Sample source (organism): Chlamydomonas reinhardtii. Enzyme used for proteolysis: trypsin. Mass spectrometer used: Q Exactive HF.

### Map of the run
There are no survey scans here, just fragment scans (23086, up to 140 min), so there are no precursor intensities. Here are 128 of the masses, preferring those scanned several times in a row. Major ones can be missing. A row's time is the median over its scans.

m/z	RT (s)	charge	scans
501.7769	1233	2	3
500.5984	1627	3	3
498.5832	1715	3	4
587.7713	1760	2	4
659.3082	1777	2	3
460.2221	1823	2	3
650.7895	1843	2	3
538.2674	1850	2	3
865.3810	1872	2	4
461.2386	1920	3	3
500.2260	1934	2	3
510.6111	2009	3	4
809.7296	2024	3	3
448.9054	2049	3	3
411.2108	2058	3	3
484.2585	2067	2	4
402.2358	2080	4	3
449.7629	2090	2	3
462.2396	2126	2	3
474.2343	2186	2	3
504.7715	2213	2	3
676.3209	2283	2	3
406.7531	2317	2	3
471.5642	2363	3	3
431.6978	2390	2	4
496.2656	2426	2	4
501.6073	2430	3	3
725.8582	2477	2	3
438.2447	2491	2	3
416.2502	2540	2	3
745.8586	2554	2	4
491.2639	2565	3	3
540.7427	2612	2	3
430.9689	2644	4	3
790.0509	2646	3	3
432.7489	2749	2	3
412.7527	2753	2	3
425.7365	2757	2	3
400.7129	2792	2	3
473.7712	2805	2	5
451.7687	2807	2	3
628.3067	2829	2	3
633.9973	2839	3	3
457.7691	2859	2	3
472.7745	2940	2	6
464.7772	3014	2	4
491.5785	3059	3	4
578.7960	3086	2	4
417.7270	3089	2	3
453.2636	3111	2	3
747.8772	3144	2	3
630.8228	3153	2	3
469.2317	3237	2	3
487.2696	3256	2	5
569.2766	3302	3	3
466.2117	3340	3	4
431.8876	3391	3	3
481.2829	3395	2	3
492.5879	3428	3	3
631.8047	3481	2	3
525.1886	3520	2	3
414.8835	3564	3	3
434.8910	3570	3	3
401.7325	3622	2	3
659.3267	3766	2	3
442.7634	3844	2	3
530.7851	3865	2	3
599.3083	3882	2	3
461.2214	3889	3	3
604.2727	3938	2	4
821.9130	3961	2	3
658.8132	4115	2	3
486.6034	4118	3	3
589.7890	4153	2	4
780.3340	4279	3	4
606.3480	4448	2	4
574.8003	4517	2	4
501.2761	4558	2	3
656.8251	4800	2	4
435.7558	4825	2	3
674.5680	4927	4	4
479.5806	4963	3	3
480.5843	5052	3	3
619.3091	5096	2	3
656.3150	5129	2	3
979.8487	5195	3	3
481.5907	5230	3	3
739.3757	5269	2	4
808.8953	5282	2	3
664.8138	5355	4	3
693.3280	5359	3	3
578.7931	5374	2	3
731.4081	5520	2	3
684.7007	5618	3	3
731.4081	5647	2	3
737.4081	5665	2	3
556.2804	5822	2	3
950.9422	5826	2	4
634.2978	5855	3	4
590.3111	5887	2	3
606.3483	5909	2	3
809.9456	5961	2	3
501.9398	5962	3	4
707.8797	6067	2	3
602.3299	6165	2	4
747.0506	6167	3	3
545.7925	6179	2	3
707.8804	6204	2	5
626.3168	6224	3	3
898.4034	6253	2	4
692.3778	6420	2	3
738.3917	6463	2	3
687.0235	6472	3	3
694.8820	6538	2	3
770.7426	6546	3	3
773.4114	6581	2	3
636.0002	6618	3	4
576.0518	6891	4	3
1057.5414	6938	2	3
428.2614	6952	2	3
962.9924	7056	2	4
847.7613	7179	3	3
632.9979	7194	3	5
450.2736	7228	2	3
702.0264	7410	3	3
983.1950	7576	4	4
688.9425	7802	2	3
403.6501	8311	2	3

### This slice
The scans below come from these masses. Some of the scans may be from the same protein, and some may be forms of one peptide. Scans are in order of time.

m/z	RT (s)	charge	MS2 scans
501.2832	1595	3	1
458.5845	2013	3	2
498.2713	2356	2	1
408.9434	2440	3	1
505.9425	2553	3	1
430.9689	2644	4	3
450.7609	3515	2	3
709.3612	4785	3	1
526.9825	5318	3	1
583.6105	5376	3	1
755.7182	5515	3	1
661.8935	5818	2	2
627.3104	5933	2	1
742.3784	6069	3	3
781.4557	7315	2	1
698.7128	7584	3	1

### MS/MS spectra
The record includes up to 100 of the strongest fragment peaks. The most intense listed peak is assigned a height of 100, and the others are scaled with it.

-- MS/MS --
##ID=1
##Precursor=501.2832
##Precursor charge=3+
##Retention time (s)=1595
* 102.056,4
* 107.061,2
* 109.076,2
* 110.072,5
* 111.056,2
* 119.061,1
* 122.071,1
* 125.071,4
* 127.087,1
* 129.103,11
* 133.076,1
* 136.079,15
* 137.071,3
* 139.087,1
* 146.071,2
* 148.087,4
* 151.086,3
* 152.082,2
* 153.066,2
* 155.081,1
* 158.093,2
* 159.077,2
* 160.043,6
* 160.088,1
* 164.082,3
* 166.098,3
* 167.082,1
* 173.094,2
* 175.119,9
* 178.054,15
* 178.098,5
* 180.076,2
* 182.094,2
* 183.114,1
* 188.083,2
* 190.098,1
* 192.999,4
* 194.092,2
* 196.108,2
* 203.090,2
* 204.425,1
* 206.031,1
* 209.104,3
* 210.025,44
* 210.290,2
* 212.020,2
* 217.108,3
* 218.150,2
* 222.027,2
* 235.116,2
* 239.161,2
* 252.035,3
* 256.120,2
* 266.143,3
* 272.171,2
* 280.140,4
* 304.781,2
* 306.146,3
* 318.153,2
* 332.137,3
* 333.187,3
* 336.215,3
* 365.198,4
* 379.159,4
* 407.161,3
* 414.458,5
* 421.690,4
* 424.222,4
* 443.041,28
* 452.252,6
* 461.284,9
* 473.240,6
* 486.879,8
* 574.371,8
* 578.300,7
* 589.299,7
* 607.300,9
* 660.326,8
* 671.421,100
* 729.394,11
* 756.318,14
Peak identities: 158.093 y1-NH3, 175.119 y1, 333.187 y3, 336.215 y6++, 461.284 y4, 574.371 y5, 671.421 y6
Putative peptide: KTASSDQLPLKTGR, probability 90%
Protein: NADH:ubiquinone reductase (non-electrogenic) (CHLRE_16g691552v5, A0A2K3CWA6)

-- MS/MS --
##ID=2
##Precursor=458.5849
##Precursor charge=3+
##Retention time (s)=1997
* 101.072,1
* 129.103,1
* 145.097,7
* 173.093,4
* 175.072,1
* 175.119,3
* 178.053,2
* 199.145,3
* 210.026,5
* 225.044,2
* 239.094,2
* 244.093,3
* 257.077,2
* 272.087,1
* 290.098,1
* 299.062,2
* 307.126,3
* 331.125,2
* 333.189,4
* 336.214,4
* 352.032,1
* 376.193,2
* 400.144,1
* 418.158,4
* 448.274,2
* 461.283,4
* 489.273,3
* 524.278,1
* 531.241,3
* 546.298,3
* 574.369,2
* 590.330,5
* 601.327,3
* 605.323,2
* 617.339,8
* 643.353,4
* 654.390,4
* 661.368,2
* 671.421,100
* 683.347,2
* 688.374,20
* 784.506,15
Compared with scan 1, the neutral mass is about 128.09 Da lighter. Shared peaks include that scan's y1, y3, y4, y5, y6 and y6++.
Peak identities: 101.072 immonium Q, 145.097 a2, 173.093 b2, 175.072 int(SS), 175.119 y1, 244.093 int(DQ), 272.087 int(SSD-H2O), 290.098 int(SSD), 331.125 int(SDQ), 333.189 y3, 336.214 y6++, 418.158 int(SSDQ), 448.274 y8-NH3++, 461.283 y4, 574.369 y5, 601.327 y11++, 654.390 y6-NH3, 671.421 y6, 784.506 y7
Putative peptide: TASSDQLPLKTGR, probability 99%
Protein: NADH:ubiquinone reductase (non-electrogenic) (CHLRE_16g691552v5, A0A2K3CWA6)

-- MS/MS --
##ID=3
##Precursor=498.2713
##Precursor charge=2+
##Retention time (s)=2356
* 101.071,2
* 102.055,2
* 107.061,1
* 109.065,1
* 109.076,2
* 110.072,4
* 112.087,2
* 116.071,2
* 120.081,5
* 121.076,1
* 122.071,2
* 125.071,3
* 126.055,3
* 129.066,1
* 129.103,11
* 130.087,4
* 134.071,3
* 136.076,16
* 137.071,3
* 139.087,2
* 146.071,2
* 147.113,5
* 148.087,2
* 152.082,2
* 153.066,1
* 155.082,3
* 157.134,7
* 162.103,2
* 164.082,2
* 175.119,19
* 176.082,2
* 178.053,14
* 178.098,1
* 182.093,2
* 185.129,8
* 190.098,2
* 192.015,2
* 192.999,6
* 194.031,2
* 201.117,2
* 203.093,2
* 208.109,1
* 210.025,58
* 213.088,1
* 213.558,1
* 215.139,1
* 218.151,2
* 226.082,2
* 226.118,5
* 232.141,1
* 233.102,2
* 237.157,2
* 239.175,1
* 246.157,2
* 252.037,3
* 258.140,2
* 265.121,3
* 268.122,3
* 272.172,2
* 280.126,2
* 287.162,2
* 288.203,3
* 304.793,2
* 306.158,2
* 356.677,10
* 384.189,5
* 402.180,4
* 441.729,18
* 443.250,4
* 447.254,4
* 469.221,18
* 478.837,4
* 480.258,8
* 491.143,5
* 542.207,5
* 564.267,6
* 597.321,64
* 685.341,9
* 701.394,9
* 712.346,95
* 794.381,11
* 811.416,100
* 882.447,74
Peak identities: 112.087 immonium R-NH3, 136.076 immonium Y, 157.134 a2, 175.119 y1, 185.129 b2, 306.158 y2, 356.677 y5++, 441.729 y7++, 469.221 y3, 597.321 y4, 712.346 y5, 794.381 y6-NH3, 811.416 y6, 882.447 y7
Putative peptide: IAVDKYMR, probability 99%
Protein: NADH:ubiquinone reductase (non-electrogenic) (CHLRE_16g691552v5, A0A2K3CWA6)

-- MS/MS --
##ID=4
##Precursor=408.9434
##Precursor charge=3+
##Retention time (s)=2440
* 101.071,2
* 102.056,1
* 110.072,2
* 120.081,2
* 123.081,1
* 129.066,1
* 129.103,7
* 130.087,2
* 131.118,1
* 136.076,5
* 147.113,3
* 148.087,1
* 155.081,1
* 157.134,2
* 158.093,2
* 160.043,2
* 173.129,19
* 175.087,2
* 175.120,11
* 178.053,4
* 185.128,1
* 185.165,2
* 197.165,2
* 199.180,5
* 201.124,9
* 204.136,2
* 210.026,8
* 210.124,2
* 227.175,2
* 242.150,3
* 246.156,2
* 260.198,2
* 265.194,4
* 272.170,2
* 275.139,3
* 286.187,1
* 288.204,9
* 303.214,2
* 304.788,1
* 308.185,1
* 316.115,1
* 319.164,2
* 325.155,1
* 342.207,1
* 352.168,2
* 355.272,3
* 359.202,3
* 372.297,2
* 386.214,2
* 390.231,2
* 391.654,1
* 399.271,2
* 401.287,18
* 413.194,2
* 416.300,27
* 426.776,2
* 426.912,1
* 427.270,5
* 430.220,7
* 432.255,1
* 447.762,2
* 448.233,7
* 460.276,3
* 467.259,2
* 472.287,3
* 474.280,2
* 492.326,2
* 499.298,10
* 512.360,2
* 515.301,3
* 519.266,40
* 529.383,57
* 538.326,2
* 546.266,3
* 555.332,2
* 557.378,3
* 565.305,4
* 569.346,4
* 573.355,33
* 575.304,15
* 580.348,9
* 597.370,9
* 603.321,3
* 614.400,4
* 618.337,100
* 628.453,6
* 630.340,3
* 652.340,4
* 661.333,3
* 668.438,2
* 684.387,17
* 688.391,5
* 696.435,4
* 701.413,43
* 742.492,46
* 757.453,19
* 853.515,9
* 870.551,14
Peak identities: 101.071 immonium Q, 129.103 y1-H2O, 130.087 y1-NH3, 147.113 y1, 265.194 y4++, 286.187 y2-NH3, 303.214 y2, 355.272 b3, 399.271 y3-NH3, 416.300 y3, 427.270 y8-NH3++, 492.326 y9++, 512.360 y4-NH3, 529.383 y4, 580.348 b6-NH3, 597.370 b6, 628.453 y5, 668.438 y6-NH3, 696.435 b7, 742.492 y7, 853.515 y8-NH3, 870.551 y8
Putative peptide: KLIQGGVLLRK, probability 99%
Protein: NADH:ubiquinone reductase (non-electrogenic) (CHLRE_16g691552v5, A0A2K3CWA6)

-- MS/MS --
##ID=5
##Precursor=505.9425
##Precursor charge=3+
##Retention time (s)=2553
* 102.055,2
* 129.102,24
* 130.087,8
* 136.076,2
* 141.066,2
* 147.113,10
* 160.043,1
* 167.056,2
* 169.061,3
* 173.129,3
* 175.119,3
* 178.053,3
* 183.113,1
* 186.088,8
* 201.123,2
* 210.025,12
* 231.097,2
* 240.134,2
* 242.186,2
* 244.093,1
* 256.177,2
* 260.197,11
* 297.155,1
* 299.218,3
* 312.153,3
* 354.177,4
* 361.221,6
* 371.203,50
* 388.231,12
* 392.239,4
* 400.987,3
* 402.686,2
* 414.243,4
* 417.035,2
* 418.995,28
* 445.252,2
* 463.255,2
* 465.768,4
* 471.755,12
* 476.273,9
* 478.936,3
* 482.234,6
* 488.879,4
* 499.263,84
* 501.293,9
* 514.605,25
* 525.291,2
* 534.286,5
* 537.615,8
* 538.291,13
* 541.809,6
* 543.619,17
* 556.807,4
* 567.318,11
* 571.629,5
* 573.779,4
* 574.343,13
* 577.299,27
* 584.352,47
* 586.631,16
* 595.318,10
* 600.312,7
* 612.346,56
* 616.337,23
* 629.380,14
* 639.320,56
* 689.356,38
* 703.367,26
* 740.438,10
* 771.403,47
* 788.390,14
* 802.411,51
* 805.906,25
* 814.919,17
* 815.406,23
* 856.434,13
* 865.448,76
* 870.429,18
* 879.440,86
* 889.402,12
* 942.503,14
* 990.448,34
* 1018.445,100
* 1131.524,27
Peak identities: 102.055 immonium E, 169.061 b2-NH3, 175.119 y1, 186.088 b2, 256.177 y2-H2O, 361.221 y3, 414.243 b8++, 465.768 y8++, 471.755 b9++, 501.293 y9++, 556.807 y10-H2O++, 616.337 y11++, 689.356 y6, 942.503 b9
Putative peptide: ANVTEAKIDNVSVR, probability 90%
Protein: Bacterial surface antigen (D15) domain-containing protein (CHLRE_03g175200v5, A8IE32)

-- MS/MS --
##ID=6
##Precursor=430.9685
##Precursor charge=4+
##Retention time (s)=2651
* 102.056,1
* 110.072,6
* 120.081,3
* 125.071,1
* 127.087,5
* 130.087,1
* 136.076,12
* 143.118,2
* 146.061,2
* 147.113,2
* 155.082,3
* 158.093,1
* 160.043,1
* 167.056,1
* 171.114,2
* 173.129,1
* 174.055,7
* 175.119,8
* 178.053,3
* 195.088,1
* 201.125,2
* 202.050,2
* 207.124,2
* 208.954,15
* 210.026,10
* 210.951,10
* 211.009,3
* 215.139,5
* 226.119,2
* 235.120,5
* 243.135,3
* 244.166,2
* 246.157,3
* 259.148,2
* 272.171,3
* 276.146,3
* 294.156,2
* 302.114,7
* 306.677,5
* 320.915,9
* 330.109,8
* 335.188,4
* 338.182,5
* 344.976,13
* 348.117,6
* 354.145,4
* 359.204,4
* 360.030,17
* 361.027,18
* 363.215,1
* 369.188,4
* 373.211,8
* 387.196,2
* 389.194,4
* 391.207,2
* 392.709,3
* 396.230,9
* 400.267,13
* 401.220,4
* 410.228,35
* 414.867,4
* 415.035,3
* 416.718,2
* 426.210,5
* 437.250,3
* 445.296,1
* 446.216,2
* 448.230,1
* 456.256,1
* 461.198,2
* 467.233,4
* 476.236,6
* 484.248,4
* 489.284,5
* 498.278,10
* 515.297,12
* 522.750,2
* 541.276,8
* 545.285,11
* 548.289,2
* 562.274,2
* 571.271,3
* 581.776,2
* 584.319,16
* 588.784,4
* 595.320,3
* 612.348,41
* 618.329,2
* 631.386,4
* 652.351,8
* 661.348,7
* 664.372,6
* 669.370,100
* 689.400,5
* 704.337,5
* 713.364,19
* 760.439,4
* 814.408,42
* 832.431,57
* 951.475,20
Peak identities: 102.056 immonium E, 110.072 immonium H, 120.081 immonium F, 127.087 a2, 136.076 immonium Y, 155.082 b2, 158.093 y1-NH3, 175.119 y1, 294.156 int(HGV), 338.182 y2, 389.194 b4, 391.207 int(PHGV), 416.718 y14++++, 437.250 y3, 446.216 b5, 467.233 y7-H2O++, 476.236 y7++, 545.285 b6, 584.319 y4, 713.364 y5, 814.408 y6, 832.431 y14++, 951.475 y7
Putative peptide: GPPHGVPQHTEFVYR, probability 99%
Protein: NADH:ubiquinone reductase (non-electrogenic) (CHLRE_16g691552v5, A0A2K3CWA6)

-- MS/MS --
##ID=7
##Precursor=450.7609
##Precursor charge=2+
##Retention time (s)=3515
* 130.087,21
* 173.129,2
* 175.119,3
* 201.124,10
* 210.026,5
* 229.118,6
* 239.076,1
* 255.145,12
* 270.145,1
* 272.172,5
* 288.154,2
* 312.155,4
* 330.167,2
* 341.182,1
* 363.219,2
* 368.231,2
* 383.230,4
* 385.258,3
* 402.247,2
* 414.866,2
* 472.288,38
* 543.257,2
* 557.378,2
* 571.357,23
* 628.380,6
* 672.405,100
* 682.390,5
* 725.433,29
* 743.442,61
Peak identities: 175.119 y1, 201.124 a2, 229.118 b2, 255.145 y2-NH3, 272.172 y2, 312.155 b3-H2O, 330.167 b3, 472.288 y4, 571.357 y5, 672.405 y6
Putative peptide: DLTVISPR, probability 90%; DLTVSIPR, probability 5%
Protein: NADH:ubiquinone reductase (non-electrogenic) (CHLRE_16g691552v5, A0A2K3CWA6)

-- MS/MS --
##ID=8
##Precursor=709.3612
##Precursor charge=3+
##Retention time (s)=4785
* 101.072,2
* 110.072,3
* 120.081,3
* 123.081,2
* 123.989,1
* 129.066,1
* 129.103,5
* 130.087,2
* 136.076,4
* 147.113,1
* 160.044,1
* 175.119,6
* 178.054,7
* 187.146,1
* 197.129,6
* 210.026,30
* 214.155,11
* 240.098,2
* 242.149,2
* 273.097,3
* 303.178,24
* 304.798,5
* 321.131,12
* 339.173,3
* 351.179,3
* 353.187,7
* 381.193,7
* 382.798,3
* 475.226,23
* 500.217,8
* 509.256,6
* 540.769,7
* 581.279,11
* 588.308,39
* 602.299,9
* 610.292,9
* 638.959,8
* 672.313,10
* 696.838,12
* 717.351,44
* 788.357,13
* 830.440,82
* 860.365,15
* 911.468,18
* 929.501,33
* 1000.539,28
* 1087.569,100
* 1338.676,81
Peak identities: 101.072 a1, 110.072 immonium H, 129.066 int(GA), 175.119 y1, 214.155 a2, 242.149 b2, 303.178 y3, 351.179 int(VGGH), 353.187 b4-NH3, 475.226 y5, 500.217 b5-NH3, 588.308 y6, 696.838 b15-NH3++, 717.351 y7, 830.440 y8, 929.501 y9, 1000.539 y10, 1087.569 y11, 1338.676 y14
Putative peptide: QLGAM[Oxidation]ATVGGHSAVLELGDAGR, probability 99%
Protein: NADH:ubiquinone reductase (non-electrogenic) (CHLRE_16g691552v5, A0A2K3CWA6)

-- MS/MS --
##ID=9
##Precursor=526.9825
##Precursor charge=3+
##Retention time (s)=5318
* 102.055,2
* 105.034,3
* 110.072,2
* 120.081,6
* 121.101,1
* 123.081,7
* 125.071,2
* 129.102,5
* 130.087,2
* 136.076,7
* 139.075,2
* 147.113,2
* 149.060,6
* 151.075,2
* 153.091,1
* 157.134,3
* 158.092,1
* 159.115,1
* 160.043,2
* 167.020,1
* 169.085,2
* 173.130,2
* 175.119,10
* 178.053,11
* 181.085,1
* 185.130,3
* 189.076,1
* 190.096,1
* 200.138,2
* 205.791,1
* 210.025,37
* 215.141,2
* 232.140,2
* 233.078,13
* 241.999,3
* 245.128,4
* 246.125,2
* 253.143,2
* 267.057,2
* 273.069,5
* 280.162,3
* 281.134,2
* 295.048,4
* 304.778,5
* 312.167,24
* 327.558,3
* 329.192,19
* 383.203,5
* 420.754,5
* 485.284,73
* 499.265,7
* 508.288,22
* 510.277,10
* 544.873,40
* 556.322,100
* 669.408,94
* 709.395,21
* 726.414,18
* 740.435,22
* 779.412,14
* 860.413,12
Peak identities: 102.055 immonium E, 120.081 b2-H2O++, 157.134 int(IA-CO), 158.092 y1-NH3, 175.119 y1, 185.130 int(IA), 232.140 y2, 312.167 y3-NH3, 329.192 y3, 485.284 y5, 556.322 y6, 669.408 y7, 709.395 b6-NH3, 726.414 b6, 740.435 y8
Putative peptide: QKLIENIALAGVPGR, probability 99%
Protein: NADH:ubiquinone reductase (non-electrogenic) (CHLRE_16g691552v5, A0A2K3CWA6)

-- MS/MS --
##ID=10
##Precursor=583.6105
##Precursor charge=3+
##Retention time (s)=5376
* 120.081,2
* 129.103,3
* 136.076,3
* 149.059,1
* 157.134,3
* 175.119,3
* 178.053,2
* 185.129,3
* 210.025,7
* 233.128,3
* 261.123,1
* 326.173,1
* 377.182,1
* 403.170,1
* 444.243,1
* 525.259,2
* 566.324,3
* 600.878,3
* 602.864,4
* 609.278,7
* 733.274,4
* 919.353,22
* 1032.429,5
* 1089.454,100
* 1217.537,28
Peak identities: none
Putative peptide: none found

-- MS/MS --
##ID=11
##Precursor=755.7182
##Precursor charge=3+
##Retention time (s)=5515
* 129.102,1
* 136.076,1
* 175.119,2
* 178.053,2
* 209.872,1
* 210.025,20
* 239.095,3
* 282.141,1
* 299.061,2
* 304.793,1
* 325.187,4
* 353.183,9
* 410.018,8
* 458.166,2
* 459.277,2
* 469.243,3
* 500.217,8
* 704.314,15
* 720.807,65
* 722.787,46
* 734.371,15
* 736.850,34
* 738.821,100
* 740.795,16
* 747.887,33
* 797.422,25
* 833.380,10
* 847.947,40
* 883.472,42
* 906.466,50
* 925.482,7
Peak identities: 175.119 y1, 282.141 b3, 325.187 a4, 353.183 b4, 459.277 y4, 500.217 b5, 747.887 y15++, 797.422 y16++, 847.947 y17++, 883.472 y18++
Putative peptide: [Gln->pyro-Glu]-QLGAM[Oxidation]ATVGGHSAVLELGDAGRR, probability 90%
Protein: NADH:ubiquinone reductase (non-electrogenic) (CHLRE_16g691552v5, A0A2K3CWA6)

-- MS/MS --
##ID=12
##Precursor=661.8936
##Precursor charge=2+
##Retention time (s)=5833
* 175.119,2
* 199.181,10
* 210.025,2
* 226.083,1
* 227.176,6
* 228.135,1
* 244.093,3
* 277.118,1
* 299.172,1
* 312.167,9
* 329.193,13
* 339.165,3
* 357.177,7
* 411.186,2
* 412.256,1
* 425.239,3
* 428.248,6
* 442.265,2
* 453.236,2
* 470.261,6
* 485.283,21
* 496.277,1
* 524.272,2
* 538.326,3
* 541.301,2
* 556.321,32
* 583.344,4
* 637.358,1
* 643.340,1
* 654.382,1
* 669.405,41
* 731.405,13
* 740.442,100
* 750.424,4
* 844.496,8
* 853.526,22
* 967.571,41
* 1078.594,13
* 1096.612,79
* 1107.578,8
Against scan 9, this peptide measures about 256.15 Da lighter. Recurring here: scan 9's y1, y3, y5, y6, y7 and y8. Shifted by that mass: scan 9's b6 to 470.261 (b4 here).
Peak identities: 175.119 y1, 199.181 a2, 226.083 int(EN-H2O), 227.176 b2, 228.135 int(NI), 244.093 int(EN), 299.172 int(NIA), 312.167 y3-NH3, 329.193 y3, 339.165 int(IEN-H2O), 357.177 int(IEN), 412.256 int(NIAL), 442.265 a4, 453.236 b4-NH3, 470.261 b4, 485.283 y5, 556.321 y6, 583.344 b5, 637.358 b6-NH3, 654.382 b6, 669.405 y7, 740.442 y8, 853.526 y9, 967.571 y10, 1078.594 y11-H2O, 1096.612 y11
Putative peptide: LIENIALAGVPGR, probability 99%
Protein: NADH:ubiquinone reductase (non-electrogenic) (CHLRE_16g691552v5, A0A2K3CWA6)

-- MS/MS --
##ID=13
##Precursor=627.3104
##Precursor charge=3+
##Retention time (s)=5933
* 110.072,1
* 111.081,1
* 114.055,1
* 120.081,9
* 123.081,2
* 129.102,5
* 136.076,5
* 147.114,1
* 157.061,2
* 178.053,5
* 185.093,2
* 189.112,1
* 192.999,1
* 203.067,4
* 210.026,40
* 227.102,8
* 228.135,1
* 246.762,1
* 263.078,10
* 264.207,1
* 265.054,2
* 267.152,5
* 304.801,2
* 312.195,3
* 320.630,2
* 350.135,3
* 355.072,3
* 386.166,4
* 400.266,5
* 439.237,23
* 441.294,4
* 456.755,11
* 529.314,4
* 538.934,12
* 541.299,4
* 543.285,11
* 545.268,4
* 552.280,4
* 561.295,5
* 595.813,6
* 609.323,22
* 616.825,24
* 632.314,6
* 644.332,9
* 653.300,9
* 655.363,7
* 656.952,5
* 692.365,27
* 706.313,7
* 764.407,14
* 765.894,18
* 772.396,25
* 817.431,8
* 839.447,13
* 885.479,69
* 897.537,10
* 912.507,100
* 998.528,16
Peak identities: 120.081 immonium F, 129.102 y1-H2O, 147.114 y1, 203.067 b2, 350.135 b3, 386.166 int(GEQA), 400.266 y3, 529.314 y4, 644.332 y5, 692.365 y12++, 765.894 y13++, 772.396 y6, 839.447 y14++, 885.479 y7
Putative peptide: SDFFGEQALLQDEPRK, probability 99%
Protein: cGMP-dependent protein kinase (CHLRE_12g493250v5, A8JDQ7)

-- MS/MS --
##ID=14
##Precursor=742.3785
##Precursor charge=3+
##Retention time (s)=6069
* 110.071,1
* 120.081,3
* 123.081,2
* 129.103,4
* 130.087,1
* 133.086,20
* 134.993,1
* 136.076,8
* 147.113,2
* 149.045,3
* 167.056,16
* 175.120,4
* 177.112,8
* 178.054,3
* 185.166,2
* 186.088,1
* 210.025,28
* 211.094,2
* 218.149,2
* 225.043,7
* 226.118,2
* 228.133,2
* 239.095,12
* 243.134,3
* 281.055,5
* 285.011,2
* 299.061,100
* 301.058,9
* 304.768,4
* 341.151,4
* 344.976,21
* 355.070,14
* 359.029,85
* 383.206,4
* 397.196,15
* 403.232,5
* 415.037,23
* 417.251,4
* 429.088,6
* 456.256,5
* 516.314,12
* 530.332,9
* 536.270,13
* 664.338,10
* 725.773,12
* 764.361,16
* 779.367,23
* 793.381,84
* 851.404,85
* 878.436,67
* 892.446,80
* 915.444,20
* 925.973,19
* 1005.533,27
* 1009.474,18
Peak identities: none
Putative peptide: none found

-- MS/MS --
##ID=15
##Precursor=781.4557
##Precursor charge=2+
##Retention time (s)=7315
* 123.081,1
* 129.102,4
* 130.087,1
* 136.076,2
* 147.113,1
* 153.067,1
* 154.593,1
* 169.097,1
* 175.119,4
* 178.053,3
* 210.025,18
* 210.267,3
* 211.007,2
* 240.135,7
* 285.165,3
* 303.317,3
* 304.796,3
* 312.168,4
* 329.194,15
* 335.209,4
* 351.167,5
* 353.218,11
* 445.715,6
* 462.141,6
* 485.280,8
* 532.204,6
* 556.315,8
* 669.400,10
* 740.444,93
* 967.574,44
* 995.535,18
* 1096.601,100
Against scan 9, the neutral mass is about 17.03 Da lighter. Recurring here: scan 9's y1, y3, y5, y6, y7 and y8.
Peak identities: 175.119 y1, 240.135 b2, 312.168 y3-NH3, 329.194 y3, 335.209 y7++, 353.218 b3, 485.280 y5, 556.315 y6, 669.400 y7, 740.444 y8, 967.574 y10, 1096.601 y11
Putative peptide: [Gln->pyro-Glu]-QKLIENIALAGVPGR, probability 99%
Protein: NADH:ubiquinone reductase (non-electrogenic) (CHLRE_16g691552v5, A0A2K3CWA6)

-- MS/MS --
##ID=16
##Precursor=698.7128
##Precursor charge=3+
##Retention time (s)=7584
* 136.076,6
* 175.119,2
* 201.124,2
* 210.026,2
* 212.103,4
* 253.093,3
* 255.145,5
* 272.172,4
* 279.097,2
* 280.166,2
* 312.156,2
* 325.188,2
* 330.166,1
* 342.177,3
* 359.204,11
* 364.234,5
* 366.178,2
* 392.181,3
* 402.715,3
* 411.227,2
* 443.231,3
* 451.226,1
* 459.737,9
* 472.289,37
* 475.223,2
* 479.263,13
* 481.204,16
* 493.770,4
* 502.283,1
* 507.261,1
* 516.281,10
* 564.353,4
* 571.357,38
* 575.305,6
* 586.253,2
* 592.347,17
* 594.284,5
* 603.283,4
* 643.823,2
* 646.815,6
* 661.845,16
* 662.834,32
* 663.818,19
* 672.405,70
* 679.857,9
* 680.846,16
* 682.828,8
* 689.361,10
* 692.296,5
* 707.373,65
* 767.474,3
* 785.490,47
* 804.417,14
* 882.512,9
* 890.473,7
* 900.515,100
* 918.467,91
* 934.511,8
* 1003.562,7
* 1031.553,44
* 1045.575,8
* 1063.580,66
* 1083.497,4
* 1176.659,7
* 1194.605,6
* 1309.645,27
Against scan 7, the neutral mass is about 1193.61 Da heavier. The peaks in common include that scan's y1, y2, y4, y5 and y6.
Peak identities: 136.076 immonium Y, 175.119 y1, 201.124 int(TV), 212.103 int(PN), 253.093 int(HD), 255.145 y2-NH3, 272.172 y2, 279.097 int(YD), 312.156 int(DLT-H2O), 325.188 int(PNL), 330.166 int(DLT), 342.177 y3-NH3, 359.204 y3, 364.234 b3, 366.178 int(LHD), 392.181 int(LYD), 402.715 b7++, 451.226 b8-NH3++, 459.737 b8++, 472.289 y4, 479.263 b4, 481.204 int(HDID), 516.281 b9++, 564.353 a5, 571.357 y5, 592.347 b5, 646.815 b11-NH3++, 672.405 y6, 689.361 b6-H2O, 707.373 b6, 767.474 y7-H2O, 785.490 y7, 882.512 y8-H2O, 890.473 a8, 900.515 y8, 918.467 b8, 1003.562 a9, 1031.553 b9, 1045.575 y9-H2O, 1063.580 y9, 1176.659 y10, 1194.605 b10, 1309.645 b11
Putative peptide: LLHDIDPNLYDLTVISPR, probability 99%
Protein: NADH:ubiquinone reductase (non-electrogenic) (CHLRE_16g691552v5, A0A2K3CWA6)

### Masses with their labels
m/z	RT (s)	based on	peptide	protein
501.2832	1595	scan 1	KTASSDQLPLKTGR	NADH:ubiquinone reductase (non-electrogenic) (A0A2K3CWA6)
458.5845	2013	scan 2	TASSDQLPLKTGR	NADH:ubiquinone reductase (non-electrogenic) (A0A2K3CWA6)
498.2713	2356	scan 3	IAVDKYMR	NADH:ubiquinone reductase (non-electrogenic) (A0A2K3CWA6)
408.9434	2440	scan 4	KLIQGGVLLRK	NADH:ubiquinone reductase (non-electrogenic) (A0A2K3CWA6)
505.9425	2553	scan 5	ANVTEAKIDNVSVR	Bacterial surface antigen (D15) domain-containing protein (A8IE32)
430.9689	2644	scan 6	GPPHGVPQHTEFVYR	NADH:ubiquinone reductase (non-electrogenic) (A0A2K3CWA6)
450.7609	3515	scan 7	DLTVISPR	NADH:ubiquinone reductase (non-electrogenic) (A0A2K3CWA6)
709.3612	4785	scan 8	QLGAM[Oxidation]ATVGGHSAVLELGDAGR	NADH:ubiquinone reductase (non-electrogenic) (A0A2K3CWA6)
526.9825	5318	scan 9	QKLIENIALAGVPGR	NADH:ubiquinone reductase (non-electrogenic) (A0A2K3CWA6)
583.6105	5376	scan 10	not assigned	-
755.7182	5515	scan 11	[Gln->pyro-Glu]-QLGAM[Oxidation]ATVGGHSAVLELGDAGRR	NADH:ubiquinone reductase (non-electrogenic) (A0A2K3CWA6)
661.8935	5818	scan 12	LIENIALAGVPGR	NADH:ubiquinone reductase (non-electrogenic) (A0A2K3CWA6)
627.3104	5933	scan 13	SDFFGEQALLQDEPRK	cGMP-dependent protein kinase (A8JDQ7)
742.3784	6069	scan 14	not assigned	-
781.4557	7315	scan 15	[Gln->pyro-Glu]-QKLIENIALAGVPGR	NADH:ubiquinone reductase (non-electrogenic) (A0A2K3CWA6)
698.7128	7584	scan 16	LLHDIDPNLYDLTVISPR	NADH:ubiquinone reductase (non-electrogenic) (A0A2K3CWA6)

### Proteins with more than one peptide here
- Scans 1, 2, 3, 4, 6, 7, 8, 9, 11, 12, 15 and 16: 11 peptides of NADH:ubiquinone reductase (non-electrogenic) (CHLRE_16g691552v5, A0A2K3CWA6). These scans cover residues 56-69, 84-101, 207-221, 292-302, 351-358 and 459-496 of its 543 residues.